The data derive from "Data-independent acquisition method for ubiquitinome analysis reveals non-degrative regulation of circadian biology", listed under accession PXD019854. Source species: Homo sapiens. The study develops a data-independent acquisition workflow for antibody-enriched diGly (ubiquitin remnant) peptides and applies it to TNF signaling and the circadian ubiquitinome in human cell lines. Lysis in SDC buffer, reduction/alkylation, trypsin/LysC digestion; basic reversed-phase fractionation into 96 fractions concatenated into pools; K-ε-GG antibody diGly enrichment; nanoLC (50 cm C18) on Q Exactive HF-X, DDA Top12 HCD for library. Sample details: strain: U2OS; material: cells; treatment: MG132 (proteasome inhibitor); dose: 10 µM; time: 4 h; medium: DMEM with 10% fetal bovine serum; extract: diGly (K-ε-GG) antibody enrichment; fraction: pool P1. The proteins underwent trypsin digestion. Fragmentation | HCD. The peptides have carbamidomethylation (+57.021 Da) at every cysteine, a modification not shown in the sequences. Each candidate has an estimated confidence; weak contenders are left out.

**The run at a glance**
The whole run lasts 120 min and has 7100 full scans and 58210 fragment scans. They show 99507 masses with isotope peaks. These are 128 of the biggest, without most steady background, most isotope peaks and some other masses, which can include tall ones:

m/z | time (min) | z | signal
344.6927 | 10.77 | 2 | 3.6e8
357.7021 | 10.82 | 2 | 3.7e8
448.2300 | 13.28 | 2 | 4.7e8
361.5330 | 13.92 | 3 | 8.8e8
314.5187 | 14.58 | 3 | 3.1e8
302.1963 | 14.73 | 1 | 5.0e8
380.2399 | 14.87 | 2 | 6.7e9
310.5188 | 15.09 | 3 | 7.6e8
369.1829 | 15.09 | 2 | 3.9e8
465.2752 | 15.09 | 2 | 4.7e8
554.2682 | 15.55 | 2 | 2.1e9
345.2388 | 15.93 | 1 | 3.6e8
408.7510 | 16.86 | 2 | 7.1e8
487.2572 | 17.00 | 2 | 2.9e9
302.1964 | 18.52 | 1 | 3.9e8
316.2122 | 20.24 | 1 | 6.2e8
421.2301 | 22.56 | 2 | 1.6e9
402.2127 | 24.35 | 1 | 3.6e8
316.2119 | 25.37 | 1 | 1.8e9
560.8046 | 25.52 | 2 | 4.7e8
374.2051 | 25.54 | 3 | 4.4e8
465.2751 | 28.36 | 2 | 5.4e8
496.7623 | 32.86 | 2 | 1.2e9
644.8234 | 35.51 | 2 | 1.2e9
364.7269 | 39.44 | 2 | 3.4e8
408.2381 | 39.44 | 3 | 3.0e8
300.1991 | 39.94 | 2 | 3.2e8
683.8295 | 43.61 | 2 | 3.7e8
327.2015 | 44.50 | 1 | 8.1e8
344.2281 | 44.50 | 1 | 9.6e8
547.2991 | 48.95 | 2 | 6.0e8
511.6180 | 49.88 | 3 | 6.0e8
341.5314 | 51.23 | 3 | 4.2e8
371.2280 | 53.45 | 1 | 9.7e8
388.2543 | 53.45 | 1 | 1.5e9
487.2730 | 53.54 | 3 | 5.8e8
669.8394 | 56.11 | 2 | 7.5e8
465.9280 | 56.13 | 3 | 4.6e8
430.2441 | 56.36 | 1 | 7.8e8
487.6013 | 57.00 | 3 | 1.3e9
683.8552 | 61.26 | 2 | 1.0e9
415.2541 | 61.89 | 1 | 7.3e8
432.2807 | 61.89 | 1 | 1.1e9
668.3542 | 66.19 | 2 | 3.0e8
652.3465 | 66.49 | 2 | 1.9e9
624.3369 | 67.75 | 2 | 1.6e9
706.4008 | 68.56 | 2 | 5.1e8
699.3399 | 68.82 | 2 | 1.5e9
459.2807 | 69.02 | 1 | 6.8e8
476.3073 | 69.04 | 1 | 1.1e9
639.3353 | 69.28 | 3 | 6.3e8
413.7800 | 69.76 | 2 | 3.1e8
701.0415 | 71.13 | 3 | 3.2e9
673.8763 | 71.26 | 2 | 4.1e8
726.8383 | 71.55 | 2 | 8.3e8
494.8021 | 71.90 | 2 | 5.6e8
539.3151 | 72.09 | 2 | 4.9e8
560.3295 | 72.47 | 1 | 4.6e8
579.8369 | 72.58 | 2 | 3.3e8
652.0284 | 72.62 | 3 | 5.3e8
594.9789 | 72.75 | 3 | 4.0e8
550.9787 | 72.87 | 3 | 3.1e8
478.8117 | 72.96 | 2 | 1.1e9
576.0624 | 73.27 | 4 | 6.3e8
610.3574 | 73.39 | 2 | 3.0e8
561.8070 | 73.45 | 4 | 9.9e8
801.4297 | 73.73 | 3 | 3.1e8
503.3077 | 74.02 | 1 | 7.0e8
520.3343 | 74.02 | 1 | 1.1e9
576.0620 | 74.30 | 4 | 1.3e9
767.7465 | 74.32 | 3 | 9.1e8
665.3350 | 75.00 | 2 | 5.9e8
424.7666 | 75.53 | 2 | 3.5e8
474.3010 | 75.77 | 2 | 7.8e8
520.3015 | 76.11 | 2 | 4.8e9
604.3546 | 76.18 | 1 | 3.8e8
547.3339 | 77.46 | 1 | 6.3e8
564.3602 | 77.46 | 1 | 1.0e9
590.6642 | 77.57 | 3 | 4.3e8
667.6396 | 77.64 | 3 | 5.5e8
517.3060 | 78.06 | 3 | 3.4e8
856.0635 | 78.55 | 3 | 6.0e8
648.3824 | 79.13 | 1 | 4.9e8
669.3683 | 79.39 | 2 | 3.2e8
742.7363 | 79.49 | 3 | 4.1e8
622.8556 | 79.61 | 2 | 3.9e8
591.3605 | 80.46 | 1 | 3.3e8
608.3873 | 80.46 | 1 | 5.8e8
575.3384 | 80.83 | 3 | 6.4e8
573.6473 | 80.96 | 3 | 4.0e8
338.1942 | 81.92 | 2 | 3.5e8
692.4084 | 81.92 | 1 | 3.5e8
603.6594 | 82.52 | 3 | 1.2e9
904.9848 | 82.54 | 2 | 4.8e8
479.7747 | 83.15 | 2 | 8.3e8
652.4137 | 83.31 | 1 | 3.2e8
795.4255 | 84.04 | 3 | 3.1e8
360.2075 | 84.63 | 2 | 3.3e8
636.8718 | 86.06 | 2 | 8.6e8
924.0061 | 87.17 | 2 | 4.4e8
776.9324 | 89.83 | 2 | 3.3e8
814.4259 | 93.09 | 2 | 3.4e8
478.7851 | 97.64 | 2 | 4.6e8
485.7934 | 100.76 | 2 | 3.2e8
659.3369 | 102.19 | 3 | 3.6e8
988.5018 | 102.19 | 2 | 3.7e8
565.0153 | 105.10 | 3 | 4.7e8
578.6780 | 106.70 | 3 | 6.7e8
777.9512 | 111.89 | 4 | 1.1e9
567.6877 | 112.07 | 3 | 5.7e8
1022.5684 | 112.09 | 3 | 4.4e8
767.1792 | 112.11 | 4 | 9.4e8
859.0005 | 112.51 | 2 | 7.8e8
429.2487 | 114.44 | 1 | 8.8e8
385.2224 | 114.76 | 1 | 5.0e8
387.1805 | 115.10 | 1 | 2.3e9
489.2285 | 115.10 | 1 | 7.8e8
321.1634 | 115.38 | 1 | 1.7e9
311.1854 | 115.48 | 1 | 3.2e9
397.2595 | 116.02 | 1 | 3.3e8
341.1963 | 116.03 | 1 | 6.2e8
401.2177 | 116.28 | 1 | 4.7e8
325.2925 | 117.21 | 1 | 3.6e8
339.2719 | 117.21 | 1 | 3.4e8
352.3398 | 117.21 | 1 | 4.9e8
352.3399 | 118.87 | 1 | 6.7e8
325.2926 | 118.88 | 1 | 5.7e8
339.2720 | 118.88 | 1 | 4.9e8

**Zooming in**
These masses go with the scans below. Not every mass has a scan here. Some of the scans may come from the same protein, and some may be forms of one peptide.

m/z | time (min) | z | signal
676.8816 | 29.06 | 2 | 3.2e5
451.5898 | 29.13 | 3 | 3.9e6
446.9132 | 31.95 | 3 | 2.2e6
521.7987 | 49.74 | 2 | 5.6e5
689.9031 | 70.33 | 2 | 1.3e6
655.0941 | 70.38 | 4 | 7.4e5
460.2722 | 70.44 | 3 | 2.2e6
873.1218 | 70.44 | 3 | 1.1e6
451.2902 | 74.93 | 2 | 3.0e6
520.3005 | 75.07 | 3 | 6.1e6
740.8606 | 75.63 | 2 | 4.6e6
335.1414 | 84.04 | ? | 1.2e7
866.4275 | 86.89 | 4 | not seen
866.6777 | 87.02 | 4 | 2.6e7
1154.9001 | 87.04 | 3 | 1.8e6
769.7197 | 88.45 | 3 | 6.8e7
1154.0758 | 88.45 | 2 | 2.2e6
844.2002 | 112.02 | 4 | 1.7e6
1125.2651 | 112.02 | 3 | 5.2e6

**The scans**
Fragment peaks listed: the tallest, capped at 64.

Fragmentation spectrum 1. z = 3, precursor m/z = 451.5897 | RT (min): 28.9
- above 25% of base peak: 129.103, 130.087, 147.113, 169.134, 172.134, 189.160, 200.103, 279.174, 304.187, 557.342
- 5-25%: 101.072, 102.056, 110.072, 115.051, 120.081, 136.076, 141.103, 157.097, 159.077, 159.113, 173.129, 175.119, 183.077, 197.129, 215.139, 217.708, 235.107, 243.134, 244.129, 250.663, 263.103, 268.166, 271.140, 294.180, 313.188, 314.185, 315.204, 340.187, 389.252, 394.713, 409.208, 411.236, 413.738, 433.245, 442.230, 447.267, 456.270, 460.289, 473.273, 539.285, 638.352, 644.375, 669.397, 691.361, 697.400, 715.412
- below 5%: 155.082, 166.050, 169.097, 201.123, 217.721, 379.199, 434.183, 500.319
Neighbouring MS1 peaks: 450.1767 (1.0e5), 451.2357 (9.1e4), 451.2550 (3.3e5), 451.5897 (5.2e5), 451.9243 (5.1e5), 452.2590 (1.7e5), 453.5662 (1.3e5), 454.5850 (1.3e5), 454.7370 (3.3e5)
Hits:
1. AQLEPVASPAK(+114.04)K [99%]
Source protein: Plectin (PLEC, Q15149)
Peak labels:
- 557.342: y_4
- 129.103: y_1-18
- 200.103: b_2
- 279.174: y_4^2+
- 130.087: y_1-17
- 147.113: y_1
- 183.077: b_2-17
- 389.252: y_2
- 644.375: y_5
- 411.236: internal-PAK(+114.04)
- 715.412: y_6
- 102.056: imm. E
- 460.289: y_3
- 442.230: b_4
- 268.166: internal-PVA
- 340.187: internal-LEP
- 638.352: b_6
- 456.270: y_8^2+
- 313.188: b_3
- 697.400: y_6-18
- 101.072: imm. Q
- 447.267: y_8-18^2+
- 539.285: b_5

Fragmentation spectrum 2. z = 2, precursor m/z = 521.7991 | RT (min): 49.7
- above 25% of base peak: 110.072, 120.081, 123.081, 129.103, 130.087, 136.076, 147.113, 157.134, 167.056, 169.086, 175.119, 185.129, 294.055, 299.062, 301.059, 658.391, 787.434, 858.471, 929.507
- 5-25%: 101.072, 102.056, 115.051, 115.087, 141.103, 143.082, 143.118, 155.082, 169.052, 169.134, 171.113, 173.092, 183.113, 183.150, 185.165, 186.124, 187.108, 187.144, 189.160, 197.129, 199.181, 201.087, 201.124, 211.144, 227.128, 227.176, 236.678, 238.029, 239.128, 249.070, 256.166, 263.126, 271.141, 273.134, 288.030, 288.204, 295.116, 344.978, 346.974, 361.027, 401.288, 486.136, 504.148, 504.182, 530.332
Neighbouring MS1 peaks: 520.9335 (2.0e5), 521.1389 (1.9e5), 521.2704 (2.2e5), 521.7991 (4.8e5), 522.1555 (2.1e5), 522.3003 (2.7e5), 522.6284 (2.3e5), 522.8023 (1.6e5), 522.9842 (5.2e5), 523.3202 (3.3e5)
Hits:
1. LAAEQELIR [99%]
Source protein: Plectin (PLEC, Q15149)
Peak labels:
- 858.471: y_7
- 157.134: a_2
- 185.129: b_2
- 175.119: y_1
- 658.391: y_5
- 929.507: y_8
- 787.434: y_6
- 530.332: y_4
- 101.072: imm. Q
- 401.288: y_3
- 288.204: y_2
- 256.166: b_3
- 102.056: imm. E

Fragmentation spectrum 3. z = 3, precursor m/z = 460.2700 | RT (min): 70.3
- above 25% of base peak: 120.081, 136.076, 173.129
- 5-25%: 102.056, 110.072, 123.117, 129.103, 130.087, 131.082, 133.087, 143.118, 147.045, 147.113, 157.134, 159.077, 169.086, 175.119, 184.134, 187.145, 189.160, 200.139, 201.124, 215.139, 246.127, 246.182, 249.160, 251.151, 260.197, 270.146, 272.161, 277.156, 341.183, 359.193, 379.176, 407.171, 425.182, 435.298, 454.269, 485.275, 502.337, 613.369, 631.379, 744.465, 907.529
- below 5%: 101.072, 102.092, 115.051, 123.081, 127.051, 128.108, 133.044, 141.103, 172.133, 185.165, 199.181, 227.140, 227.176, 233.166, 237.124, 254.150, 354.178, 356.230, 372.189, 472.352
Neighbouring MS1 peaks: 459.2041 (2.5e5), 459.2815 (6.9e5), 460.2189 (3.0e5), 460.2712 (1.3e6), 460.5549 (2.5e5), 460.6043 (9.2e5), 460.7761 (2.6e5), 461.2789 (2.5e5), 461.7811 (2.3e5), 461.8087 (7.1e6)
Hits:
1. SLSAIYLEK(+114.04)LK [99%]
Source protein: Plectin (PLEC, Q15149)
Peak labels:
- 173.129: a_2
- 136.076: imm. Y
- 129.103: y_1-18
- 147.113: y_1
- 201.124: b_2
- 631.379: y_4
- 130.087: y_1-17
- 907.529: y_6
- 341.183: b_4-18
- 744.465: y_5
- 249.160: internal-IY-28
- 272.161: internal-LSA
- 502.337: y_3
- 159.077: internal-SA
- 260.197: y_2
- 131.082: internal-SA-28
- 613.369: y_4-18
- 277.156: internal-IY
- 270.146: b_3-18
- 454.269: y_6^2+
- 485.275: internal-LEK(+114.04)
- 102.056: imm. E
- 359.193: b_4
- 372.189: internal-EK(+114.04)
- 356.230: internal-K(+114.04)L
- 354.178: internal-EK(+114.04)-18
- 254.150: internal-LSA-18

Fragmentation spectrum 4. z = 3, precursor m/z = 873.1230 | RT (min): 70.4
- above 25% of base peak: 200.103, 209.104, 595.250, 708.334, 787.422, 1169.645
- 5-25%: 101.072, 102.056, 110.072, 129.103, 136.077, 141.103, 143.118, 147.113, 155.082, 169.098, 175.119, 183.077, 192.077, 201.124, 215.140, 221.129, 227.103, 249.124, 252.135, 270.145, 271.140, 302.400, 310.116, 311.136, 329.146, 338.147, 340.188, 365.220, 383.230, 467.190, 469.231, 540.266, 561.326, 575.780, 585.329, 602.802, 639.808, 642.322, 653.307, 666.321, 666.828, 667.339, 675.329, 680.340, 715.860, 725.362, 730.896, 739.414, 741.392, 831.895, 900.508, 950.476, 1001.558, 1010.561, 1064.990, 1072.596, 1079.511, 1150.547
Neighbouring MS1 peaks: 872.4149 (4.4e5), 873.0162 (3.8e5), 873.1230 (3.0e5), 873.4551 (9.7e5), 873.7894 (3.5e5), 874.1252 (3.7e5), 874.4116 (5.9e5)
Hits:
1. AHEEQLK(+114.04)EAQAVPATLPELEATK [99%]
Source protein: Plectin (PLEC, Q15149)
Peak labels:
- 1169.645: y_11
- 787.422: y_7
- 209.104: b_2
- 708.334: b_6
- 200.103: internal-AQ
- 595.250: b_5
- 110.072: imm. H
- 169.098: internal-PA
- 270.145: internal-PAT
- 675.329: b_11^2+
- 338.147: b_3
- 141.103: internal-PA-28
- 1001.558: y_9
- 101.072: imm. Q
- 383.230: internal-PATL
- 271.140: internal-AQA
- 467.190: b_4
- 129.103: y_1-18
- 900.508: y_8
- 680.340: a_6
- 252.135: internal-PAT-18
- 585.329: y_11^2+
- 950.476: b_7
- 469.231: internal-PELE
- 311.136: internal-EAQ-18
- 715.860: b_12-18^2+
- 147.113: y_1
- 1072.596: y_10
- 639.808: b_10^2+
- 540.266: b_8^2+
- 340.188: internal-LPE
- 227.103: internal-PE
- 666.321: b_11-18^2+
- 215.140: internal-TL
- 329.146: internal-EAQ
- 1079.511: b_8
- 561.326: y_5
- 575.780: b_9^2+
- 102.056: imm. E
- 1150.547: b_9

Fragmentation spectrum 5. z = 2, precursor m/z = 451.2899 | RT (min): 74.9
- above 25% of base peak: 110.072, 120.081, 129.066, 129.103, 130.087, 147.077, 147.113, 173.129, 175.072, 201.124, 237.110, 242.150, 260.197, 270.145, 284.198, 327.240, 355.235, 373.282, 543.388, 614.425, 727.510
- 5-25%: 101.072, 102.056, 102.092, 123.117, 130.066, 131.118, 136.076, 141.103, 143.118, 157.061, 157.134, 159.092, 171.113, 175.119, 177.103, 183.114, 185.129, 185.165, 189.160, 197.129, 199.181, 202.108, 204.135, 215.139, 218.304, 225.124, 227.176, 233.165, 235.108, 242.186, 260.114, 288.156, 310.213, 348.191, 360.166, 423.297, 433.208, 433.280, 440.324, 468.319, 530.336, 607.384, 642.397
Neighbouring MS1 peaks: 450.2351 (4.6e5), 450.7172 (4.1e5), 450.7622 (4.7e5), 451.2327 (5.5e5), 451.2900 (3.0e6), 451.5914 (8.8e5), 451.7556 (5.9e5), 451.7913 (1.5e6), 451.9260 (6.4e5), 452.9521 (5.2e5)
Hits:
1. SSIAGLLLK [99%]
Source protein: Plectin (PLEC, Q15149)
Peak labels:
- 614.425: y_6
- 147.077: a_2
- 242.150: internal-IAG
- 355.235: internal-IAGL
- 260.197: y_2
- 147.113: y_1
- 175.072: b_2
- 543.388: y_5
- 129.103: y_1-18
- 270.145: b_3-18
- 130.087: y_1-17
- 284.198: internal-GLL
- 727.510: y_7
- 373.282: y_3
- 288.156: b_3
- 242.186: y_2-18
- 157.061: b_2-18

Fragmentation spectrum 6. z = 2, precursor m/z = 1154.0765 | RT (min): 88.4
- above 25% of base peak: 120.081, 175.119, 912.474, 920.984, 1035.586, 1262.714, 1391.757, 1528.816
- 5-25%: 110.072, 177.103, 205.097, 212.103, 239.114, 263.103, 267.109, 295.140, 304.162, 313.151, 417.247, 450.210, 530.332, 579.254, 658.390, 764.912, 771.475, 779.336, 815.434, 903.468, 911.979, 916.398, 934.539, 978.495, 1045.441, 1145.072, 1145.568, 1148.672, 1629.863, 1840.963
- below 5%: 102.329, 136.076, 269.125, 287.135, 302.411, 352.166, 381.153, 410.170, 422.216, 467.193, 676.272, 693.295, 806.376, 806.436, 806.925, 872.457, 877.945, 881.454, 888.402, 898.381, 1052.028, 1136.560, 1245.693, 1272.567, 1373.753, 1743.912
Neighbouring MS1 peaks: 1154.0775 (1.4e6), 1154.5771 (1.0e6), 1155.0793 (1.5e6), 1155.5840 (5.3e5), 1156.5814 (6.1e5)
Hits:
1. GFFDPNTHENLTYLQLLER [99%]
Source protein: Plectin (PLEC, Q15149) (or a close relative)
Peak labels:
- 920.984: y_15^2+
- 1391.757: y_11
- 1262.714: y_10
- 1035.586: y_8
- 120.081: imm. F
- 175.119: y_1
- 912.474: y_15-17^2+
- 1528.816: y_12
- 934.539: y_7
- 177.103: a_2
- 911.979: y_15-18^2+
- 658.390: y_5
- 771.475: y_6
- 1148.672: y_9
- 530.332: y_4
- 1145.568: precursor-17^2+
- 417.247: y_3
- 764.912: y_12^2+
- 212.103: internal-PN
- 205.097: b_2
- 313.151: internal-PNT
- 304.162: y_2
- 579.254: internal-PNTHE
- 815.434: y_13^2+
- 1629.863: y_13
- 978.495: y_16^2+
- 110.072: imm. H
- 450.210: internal-PNTH
- 1840.963: y_15
- 1045.441: b_9
- 916.398: b_8
- 1145.072: precursor-18^2+
- 239.114: internal-TH
- 295.140: internal-PNT-18
- 779.336: b_7
- 267.109: internal-HE
- 263.103: internal-FD
- 1272.567: b_11
- 693.295: internal-PNTHEN
- 1373.753: y_11-18
- 806.925: y_13-17^2+
- 467.193: b_4
- 806.436: y_13-18^2+
- 352.166: b_3
- 898.381: b_8-18
- 1052.028: y_17^2+
- 1743.912: y_14
- 872.457: y_14^2+
- 136.076: imm. Y
- 381.153: internal-HEN
- 888.402: a_8
- 287.135: y_2-17
- 410.170: internal-FFD
- 1245.693: y_10-17

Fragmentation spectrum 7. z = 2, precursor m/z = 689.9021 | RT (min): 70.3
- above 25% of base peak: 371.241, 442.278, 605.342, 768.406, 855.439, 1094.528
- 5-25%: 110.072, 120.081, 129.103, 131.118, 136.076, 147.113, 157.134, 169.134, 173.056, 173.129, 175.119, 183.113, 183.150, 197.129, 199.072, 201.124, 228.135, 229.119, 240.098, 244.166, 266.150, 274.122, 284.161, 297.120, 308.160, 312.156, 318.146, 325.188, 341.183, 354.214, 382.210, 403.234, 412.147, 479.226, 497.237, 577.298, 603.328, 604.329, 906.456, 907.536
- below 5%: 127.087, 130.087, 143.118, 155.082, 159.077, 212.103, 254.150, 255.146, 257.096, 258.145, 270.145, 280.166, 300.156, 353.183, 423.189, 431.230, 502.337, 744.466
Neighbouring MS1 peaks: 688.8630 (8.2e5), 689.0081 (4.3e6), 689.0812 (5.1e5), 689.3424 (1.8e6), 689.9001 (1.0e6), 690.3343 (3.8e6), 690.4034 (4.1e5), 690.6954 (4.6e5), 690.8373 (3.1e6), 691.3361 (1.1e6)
The same neutral mass as scan 3, in a different charge state and at about the same time. Shared peaks include that scan's b_2, y_1, y_3, y_5 and y_6.
Hits:
1. SLSAIYLEK(+114.04)LK [90%]
Source protein: Plectin (PLEC, Q15149)
Peak labels:
- 136.076: imm. Y
- 173.129: a_2
- 201.124: b_2
- 907.536: y_6
- 341.183: b_4-18
- 129.103: y_1-18
- 183.113: b_2-18
- 147.113: y_1
- 270.145: b_3-18
- 744.466: y_5
- 130.087: y_1-17
- 502.337: y_3

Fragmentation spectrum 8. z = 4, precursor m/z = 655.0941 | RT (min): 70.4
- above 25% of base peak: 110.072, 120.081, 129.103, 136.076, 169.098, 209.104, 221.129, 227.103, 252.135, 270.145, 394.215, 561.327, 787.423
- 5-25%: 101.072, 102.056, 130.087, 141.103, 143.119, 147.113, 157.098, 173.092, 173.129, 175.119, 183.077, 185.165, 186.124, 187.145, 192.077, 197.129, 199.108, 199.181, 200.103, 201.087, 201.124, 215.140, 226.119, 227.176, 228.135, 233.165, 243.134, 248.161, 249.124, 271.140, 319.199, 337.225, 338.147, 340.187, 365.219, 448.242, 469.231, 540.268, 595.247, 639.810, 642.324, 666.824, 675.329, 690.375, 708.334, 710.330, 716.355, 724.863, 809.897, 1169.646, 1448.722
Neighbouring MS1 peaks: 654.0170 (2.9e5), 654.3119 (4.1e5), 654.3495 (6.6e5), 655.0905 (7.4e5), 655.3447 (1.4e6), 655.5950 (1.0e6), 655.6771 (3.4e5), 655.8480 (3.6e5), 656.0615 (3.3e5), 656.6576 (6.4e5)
Same neutral mass as scan 4, in a different charge state and at about the same time. Recurring here: scan 4's b_5, b_6, b_10^2+, b_11^2+, y_1, y_5, y_7 and y_11.
Hits:
1. AHEEQLK(+114.04)EAQAVPATLPELEATK [99%]
Source protein: Plectin (PLEC, Q15149)
Peak labels:
- 787.423: y_7
- 394.215: y_7^2+
- 252.135: internal-PAT-18
- 110.072: imm. H
- 209.104: b_2
- 129.103: y_1-18
- 270.145: internal-PAT
- 169.098: internal-PA
- 227.103: internal-PE
- 561.327: y_5
- 708.334: b_6
- 147.113: y_1
- 141.103: internal-PA-28
- 675.329: b_11^2+
- 200.103: internal-AQ
- 724.863: b_12^2+
- 215.140: internal-TL
- 199.108: internal-PE-28
- 319.199: y_3
- 130.087: y_1-17
- 595.247: b_5
- 690.375: y_6
- 340.187: internal-LPE
- 101.072: imm. Q
- 540.268: internal-PELEA
- 187.145: internal-TL-28
- 338.147: b_3
- 271.140: internal-AQA
- 1448.722: b_12
- 448.242: y_4
- 248.161: y_2
- 102.056: imm. E
- 469.231: internal-PELE
- 173.092: internal-AT
- 197.129: internal-VP
- 1169.646: y_11
- 183.077: internal-EA-18
- 243.134: internal-EL
- 716.355: b_12-17^2+
- 639.810: b_10^2+
- 201.087: internal-EA

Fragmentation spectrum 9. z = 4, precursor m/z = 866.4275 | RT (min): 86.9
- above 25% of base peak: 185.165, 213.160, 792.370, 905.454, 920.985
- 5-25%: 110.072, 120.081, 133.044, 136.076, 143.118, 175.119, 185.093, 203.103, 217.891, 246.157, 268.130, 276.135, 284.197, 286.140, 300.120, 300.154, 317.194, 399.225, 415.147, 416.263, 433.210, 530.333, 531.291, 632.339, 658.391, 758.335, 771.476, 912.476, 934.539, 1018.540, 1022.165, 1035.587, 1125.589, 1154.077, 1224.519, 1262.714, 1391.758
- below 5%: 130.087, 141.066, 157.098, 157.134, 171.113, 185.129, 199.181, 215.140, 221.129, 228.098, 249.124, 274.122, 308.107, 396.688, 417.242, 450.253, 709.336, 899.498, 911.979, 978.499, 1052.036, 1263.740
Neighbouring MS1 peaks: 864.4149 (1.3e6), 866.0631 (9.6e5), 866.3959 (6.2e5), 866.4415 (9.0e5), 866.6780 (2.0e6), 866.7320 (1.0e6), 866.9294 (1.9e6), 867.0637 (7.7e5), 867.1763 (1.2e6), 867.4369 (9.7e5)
Relative to scan 6, the neutral mass is about 1155.54 Da heavier. Shared peaks include that scan's y_6, y_7, y_8, y_10, y_11, y_15^2+, y_16^2+ and y_17^2+.
Hits:
1. VLADPSDDTK(+114.04)GFFDPNTHENLTYLQLLER [99%]
Source protein: Plectin (PLEC, Q15149)
Peak labels:
- 185.165: a_2
- 213.160: b_2
- 920.985: y_15^2+
- 175.119: y_1
- 120.081: imm. F
- 136.076: imm. Y
- 415.147: internal-DPSD
- 1154.077: y_19^2+
- 185.093: internal-PS
- 1035.587: y_8
- 658.391: y_5
- 1022.165: y_25^3+
- 284.197: b_3
- 934.539: y_7
- 300.120: internal-DPS
- 399.225: b_4
- 110.072: imm. H
- 771.476: y_6
- 530.333: y_4
- 1262.714: y_10
- 912.476: y_15-17^2+
- 1391.758: y_11
- 758.335: internal-PSDDTK(+114.04)
- 185.129: internal-LA
- 1052.036: y_17^2+
- 978.499: y_16^2+
- 157.098: internal-PS-28
- 157.134: internal-LA-28
- 911.979: y_15-18^2+
- 215.140: internal-LT
Likely co-fragmented peptide: TTTFFQFCNADSGTLLCTDVAAR, charge 3, m/z 866.07; its peaks: b_2 203.103, y_2 246.157, y_3 317.194, y_4 416.263, y_5 531.291, y_6 632.339, y_7 792.370, y_8 905.454, y_9 1018.540

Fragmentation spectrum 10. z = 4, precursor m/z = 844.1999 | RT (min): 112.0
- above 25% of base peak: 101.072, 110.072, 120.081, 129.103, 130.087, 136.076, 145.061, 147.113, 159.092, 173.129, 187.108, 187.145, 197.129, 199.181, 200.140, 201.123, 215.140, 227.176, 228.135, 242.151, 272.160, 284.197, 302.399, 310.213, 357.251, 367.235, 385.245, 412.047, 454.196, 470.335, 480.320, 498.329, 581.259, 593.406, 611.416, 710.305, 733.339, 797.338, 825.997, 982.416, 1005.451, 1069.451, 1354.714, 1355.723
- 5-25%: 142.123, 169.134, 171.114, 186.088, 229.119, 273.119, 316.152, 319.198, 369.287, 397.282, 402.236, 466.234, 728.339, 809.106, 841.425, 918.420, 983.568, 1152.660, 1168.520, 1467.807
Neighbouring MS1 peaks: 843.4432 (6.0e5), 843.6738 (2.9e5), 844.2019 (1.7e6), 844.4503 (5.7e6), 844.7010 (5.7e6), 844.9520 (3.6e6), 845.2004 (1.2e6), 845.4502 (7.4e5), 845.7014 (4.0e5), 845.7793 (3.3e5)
Hits:
1. LTLGLIWTIILHFQISDIQVSGQSEDM(+15.99)TAK [90%]
Source protein: Plectin (PLEC, Q15149)
Peak labels:
- 797.338: y_7
- 101.072: imm. Q
- 480.320: b_5-18
- 187.145: a_2
- 120.081: imm. F
- 1069.451: y_10
- 215.140: b_2
- 982.416: y_9
- 367.235: b_4-18
- 498.329: b_5
- 147.113: y_1
- 1005.451: y_10-64
- 385.245: b_4
- 284.197: internal-LGL
- 110.072: imm. H
- 129.103: y_1-18
- 242.151: internal-QI
- 199.181: internal-LI-28
- 201.123: y_2-17
- 197.129: b_2-18
- 710.305: y_6
- 733.339: y_7-64
- 593.406: b_6-18
- 159.092: imm. W
- 272.160: internal-TLG
- 310.213: b_3-18
- 470.335: a_5
- 145.061: internal-SG
- 581.259: y_5
- 130.087: y_1-17
- 200.140: y_2-18
- 228.135: internal-QV
- 611.416: b_6
- 227.176: internal-LI
- 187.108: internal-VS
- 357.251: a_4
- 454.196: y_8-18^2+
- 316.152: internal-ISD
- 918.420: y_17-17^2+
- 1168.520: y_11
- 397.282: internal-LGLI
- 466.234: y_4
- 171.114: internal-LG
- 273.119: internal-SGQ
- 229.119: internal-DI
- 402.236: y_4-64
- 186.088: internal-GQ
- 319.198: y_3

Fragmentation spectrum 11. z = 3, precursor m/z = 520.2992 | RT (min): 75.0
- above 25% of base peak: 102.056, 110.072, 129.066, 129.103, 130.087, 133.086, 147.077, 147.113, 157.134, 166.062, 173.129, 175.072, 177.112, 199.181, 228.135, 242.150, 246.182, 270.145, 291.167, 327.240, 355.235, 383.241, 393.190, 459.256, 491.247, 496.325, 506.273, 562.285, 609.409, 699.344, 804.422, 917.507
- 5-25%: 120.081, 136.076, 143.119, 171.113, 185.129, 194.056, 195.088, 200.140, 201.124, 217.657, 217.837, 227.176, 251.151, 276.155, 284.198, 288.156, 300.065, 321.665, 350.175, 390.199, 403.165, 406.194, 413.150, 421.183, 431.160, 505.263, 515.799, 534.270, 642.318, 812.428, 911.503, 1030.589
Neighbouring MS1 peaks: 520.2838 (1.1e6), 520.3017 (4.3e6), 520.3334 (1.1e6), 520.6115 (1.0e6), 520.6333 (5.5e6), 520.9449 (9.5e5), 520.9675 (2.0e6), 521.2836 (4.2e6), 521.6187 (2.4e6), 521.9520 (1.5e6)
Compared with scan 5, this peptide measures about 657.31 Da heavier. Recurring here: that scan's b_2, b_3 and y_1. Moved by the same mass: scan 5's y_2 to 917.507 (y_7 here), y_3 to 1030.589 (y_8 here).
Hits:
1. SSIAGLLLK(+114.04)ATNEK [99%]
Source protein: Plectin (PLEC, Q15149)
Peak labels:
- 242.150: internal-IAG
- 562.285: y_5
- 147.077: a_2
- 804.422: y_6
- 175.072: b_2
- 917.507: y_7
- 129.103: y_1-18
- 355.235: internal-IAGL
- 147.113: y_1
- 270.145: b_3-18
- 491.247: y_4
- 102.056: imm. E
- 130.087: y_1-17
- 459.256: y_7^2+
- 284.198: internal-GLL
- 1030.589: y_8
- 390.199: y_3
- 515.799: y_8^2+
- 288.156: b_3
- 276.155: y_2

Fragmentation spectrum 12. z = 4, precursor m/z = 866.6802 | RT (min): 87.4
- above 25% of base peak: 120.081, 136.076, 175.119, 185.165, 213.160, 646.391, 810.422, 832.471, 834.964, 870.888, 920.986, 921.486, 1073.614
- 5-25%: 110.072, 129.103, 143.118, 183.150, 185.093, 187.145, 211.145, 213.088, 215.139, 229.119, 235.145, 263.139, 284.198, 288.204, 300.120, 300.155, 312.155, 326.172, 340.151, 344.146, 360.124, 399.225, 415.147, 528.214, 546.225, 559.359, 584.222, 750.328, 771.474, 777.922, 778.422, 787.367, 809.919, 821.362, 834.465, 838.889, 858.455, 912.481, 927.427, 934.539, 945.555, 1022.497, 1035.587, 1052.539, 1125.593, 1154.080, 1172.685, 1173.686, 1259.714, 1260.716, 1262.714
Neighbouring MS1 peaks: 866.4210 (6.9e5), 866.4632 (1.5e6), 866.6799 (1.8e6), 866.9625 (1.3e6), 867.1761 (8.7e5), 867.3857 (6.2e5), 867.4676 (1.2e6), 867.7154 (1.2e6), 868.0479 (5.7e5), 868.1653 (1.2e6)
Hits:
1. VLADPSDDTK(+114.04)GFFDPNTHENLTYLQLLER via the M+1 peak [90%]
Source protein: Plectin (PLEC, Q15149)
Peak labels:
- 185.165: a_2
- 213.160: b_2
- 921.486: y_15^2+ 13C
- 136.076: imm. Y
- 175.119: y_1
- 920.986: y_15^2+
- 120.081: imm. F
- 110.072: imm. H
- 415.147: internal-DPSD
- 1035.587: y_8
- 300.120: internal-DPS
- 934.539: y_7
- 284.198: b_3
- 399.225: b_4
- 1262.714: y_10
- 300.155: internal-LAD
- 1154.080: y_19^2+
- 771.474: y_6

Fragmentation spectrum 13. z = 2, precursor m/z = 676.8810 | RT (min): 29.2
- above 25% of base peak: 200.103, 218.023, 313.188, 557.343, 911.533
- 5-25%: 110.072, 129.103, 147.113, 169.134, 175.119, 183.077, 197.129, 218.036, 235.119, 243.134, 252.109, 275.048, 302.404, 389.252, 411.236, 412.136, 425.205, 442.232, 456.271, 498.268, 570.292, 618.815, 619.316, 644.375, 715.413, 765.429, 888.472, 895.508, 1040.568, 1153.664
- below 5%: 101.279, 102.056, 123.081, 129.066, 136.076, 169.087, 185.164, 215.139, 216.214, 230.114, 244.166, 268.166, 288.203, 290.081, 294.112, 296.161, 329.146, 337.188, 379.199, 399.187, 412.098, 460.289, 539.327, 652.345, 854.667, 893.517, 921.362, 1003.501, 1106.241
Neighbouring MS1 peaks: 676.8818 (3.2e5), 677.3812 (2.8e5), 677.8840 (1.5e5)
Same neutral mass as scan 1, at another charge and at about the same time. Recurring here: scan 1's b_4, y_1, y_2, y_3, y_4, y_5, y_6 and y_8^2+.
Hits:
1. AQLEPVASPAK(+114.04)K [99%]
Source protein: Plectin (PLEC, Q15149)
Peak labels:
- 200.103: b_2
- 911.533: y_8
- 557.343: y_4
- 313.188: b_3
- 183.077: b_2-17
- 456.271: y_8^2+
- 715.413: y_6
- 644.375: y_5
- 243.134: internal-LE
- 411.236: internal-PAK(+114.04)
- 389.252: y_2
- 1153.664: y_10
- 129.103: y_1-18
- 197.129: internal-PV
- 1040.568: y_9
- 425.205: b_4-17
- 169.134: internal-PV-28
- 442.232: b_4
- 147.113: y_1
- 498.268: internal-SPAK(+114.04)
- 268.166: internal-PVA
- 893.517: y_8-18
- 102.056: imm. E
- 460.289: y_3
- 215.139: internal-LE-28
- 296.161: b_3-17

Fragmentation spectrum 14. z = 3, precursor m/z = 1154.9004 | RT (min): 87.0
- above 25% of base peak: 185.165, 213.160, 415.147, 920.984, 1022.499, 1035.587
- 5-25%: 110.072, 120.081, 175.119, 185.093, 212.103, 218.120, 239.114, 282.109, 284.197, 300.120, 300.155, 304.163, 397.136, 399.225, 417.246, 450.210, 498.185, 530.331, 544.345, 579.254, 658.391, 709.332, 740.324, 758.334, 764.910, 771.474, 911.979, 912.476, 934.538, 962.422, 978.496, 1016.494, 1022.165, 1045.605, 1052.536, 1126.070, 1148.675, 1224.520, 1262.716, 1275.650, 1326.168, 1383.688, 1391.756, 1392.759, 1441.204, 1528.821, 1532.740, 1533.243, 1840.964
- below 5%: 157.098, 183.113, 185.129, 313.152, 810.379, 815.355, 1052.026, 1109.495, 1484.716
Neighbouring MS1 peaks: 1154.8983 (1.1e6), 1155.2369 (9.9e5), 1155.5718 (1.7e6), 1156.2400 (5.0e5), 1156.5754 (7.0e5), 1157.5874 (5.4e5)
Same neutral mass as scan 9, in a different charge state and at about the same time. Shared peaks include that scan's y_6, y_7, y_8, y_10, y_11, y_15^2+, y_16^2+ and y_17^2+.
Hits:
1. VLADPSDDTK(+114.04)GFFDPNTHENLTYLQLLER [99%]
Source protein: Plectin (PLEC, Q15149)
Peak labels:
- 185.165: a_2
- 213.160: b_2
- 920.984: y_15^2+
- 1035.587: y_8
- 415.147: internal-DPSD
- 175.119: y_1
- 1533.243: y_25^2+ 13C
- 1262.716: y_10
- 399.225: b_4
- 912.476: y_15-17^2+
- 1840.964: y_15
- 934.538: y_7
- 1392.759: y_11 13C
- 1391.756: y_11
- 300.120: internal-DPS
- 771.474: y_6
- 284.197: b_3
- 110.072: imm. H
- 300.155: internal-LAD
- 658.391: y_5
- 764.910: y_12^2+
- 120.081: imm. F
- 758.334: internal-PSDDTK(+114.04)
- 530.331: y_4
- 185.093: internal-PS
- 1052.536: y_17^2+ 13C
- 911.979: y_15-18^2+
- 417.246: y_3
- 978.496: y_16^2+
- 1148.675: y_9
- 304.163: y_2
- 1532.740: y_25^2+
- 1528.821: y_12
- 450.210: internal-PNTH
- 579.254: internal-PNTHE
- 212.103: internal-PN
- 282.109: internal-DPS-18
- 239.114: internal-TH
- 313.152: internal-PNT
- 185.129: internal-LA
- 1052.026: y_17^2+
- 157.098: internal-PS-28

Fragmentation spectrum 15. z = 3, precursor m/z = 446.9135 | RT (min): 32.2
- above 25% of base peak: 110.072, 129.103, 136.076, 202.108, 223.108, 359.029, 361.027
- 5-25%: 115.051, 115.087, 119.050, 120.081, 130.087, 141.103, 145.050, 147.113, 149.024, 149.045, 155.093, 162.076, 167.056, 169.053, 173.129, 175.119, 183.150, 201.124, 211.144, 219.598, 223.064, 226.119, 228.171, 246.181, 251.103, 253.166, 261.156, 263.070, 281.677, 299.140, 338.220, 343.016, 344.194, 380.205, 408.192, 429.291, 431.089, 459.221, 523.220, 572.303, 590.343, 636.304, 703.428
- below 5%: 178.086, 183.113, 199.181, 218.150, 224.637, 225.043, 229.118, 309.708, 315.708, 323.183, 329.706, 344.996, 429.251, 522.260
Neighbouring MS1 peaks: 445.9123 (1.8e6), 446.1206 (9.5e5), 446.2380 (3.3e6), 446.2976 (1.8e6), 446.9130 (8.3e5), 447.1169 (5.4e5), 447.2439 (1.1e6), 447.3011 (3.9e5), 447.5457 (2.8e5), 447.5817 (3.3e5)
Hits:
1. HK(+114.04)PLLIDM(+15.99)NK [99%]
Source protein: Plectin (PLEC, Q15149)
Peak labels:
- 110.072: imm. H
- 129.103: y_1-18
- 523.220: y_4
- 147.113: y_1
- 636.304: y_5
- 459.221: y_4-64
- 380.205: b_2
- 572.303: y_5-64
- 130.087: y_1-17
- 590.343: b_4
- 261.156: y_2
- 408.192: y_3
- 344.194: y_3-64
- 703.428: b_5

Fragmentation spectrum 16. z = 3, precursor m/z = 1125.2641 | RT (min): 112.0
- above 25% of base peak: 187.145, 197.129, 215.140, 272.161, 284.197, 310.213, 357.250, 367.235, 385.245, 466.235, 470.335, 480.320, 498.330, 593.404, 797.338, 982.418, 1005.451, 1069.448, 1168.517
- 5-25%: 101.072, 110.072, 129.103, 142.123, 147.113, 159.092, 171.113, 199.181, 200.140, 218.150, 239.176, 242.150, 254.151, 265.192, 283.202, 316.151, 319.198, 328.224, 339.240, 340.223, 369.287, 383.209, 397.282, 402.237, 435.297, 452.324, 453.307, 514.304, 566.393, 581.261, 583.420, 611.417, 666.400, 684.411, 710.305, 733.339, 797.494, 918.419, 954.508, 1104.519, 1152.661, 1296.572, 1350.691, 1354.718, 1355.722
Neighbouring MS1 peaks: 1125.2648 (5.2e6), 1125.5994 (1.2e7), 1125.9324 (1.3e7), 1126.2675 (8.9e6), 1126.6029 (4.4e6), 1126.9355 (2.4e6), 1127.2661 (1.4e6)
The same neutral mass as scan 10, at another charge and at about the same time. Shared peaks include scan 10's y_3, y_4, y_5, y_6, y_7, y_9, y_10 and y_11.
Hits:
1. LTLGLIWTIILHFQISDIQVSGQSEDM(+15.99)TAK [99%]
Source protein: Plectin (PLEC, Q15149)
Peak labels:
- 480.320: b_5-18
- 385.245: b_4
- 367.235: b_4-18
- 498.330: b_5
- 1069.448: y_10
- 215.140: b_2
- 284.197: internal-LGL
- 187.145: a_2
- 470.335: a_5
- 272.161: internal-TLG
- 197.129: b_2-18
- 1005.451: y_10-64
- 982.418: y_9
- 310.213: b_3-18
- 797.338: y_7
- 357.250: a_4
- 593.404: b_6-18
- 1168.517: y_11
- 466.235: y_4
- 242.150: internal-QI
- 581.261: y_5
- 918.419: y_17-17^2+
- 397.282: internal-LGLI
- 110.072: imm. H
- 254.151: internal-TLG-18
- 147.113: y_1
- 611.417: b_6
- 1104.519: y_11-64
- 319.198: y_3
- 733.339: y_7-64
- 328.224: b_3
- 316.151: internal-ISD
- 402.237: y_4-64
- 171.113: internal-LG
- 200.140: y_2-18
- 218.150: y_2
- 129.103: y_1-18
- 583.420: a_6
- 710.305: y_6
- 514.304: internal-LIWT
- 159.092: imm. W
- 1296.572: y_12
- 101.072: imm. Q
- 797.494: b_7

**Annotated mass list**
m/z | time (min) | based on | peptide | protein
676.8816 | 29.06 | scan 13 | AQLEPVASPAK(+114.04)K | PLEC
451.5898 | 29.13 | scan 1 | AQLEPVASPAK(+114.04)K | PLEC
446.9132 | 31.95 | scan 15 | HK(+114.04)PLLIDM(+15.99)NK | PLEC
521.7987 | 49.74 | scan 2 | LAAEQELIR | PLEC
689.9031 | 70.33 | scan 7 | SLSAIYLEK(+114.04)LK | PLEC
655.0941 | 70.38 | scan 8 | AHEEQLK(+114.04)EAQAVPATLPELEATK | PLEC
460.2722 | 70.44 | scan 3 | SLSAIYLEK(+114.04)LK | PLEC
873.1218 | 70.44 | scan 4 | AHEEQLK(+114.04)EAQAVPATLPELEATK | PLEC
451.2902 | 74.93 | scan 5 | SSIAGLLLK | PLEC
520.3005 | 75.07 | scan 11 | SSIAGLLLK(+114.04)ATNEK | PLEC
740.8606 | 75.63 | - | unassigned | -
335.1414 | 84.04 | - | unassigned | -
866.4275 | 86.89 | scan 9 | VLADPSDDTK(+114.04)GFFDPNTHENLTYLQLLER | PLEC
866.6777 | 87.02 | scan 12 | VLADPSDDTK(+114.04)GFFDPNTHENLTYLQLLER via the M+1 peak | PLEC
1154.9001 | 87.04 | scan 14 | VLADPSDDTK(+114.04)GFFDPNTHENLTYLQLLER | PLEC
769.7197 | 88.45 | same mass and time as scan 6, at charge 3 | GFFDPNTHENLTYLQLLER | PLEC (or a close relative)
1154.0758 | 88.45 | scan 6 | GFFDPNTHENLTYLQLLER | PLEC (or a close relative)
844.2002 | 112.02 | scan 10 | LTLGLIWTIILHFQISDIQVSGQSEDM(+15.99)TAK | PLEC
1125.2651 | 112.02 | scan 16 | LTLGLIWTIILHFQISDIQVSGQSEDM(+15.99)TAK | PLEC

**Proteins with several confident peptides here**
- Scans 1, 2, 3, 4, 5, 6, 7, 8, 9, 10, 11, 12, 13, 14, 15 and 16: 10 peptides of Plectin (PLEC, Q15149). These scans cover residues 269-298, 337-346, 1216-1226, 1244-1266, 1428-1439, 1846-1854, 2833-2846 and 2979-3007 of its 4684 residues. 1 of the peptides could also come from a close relative.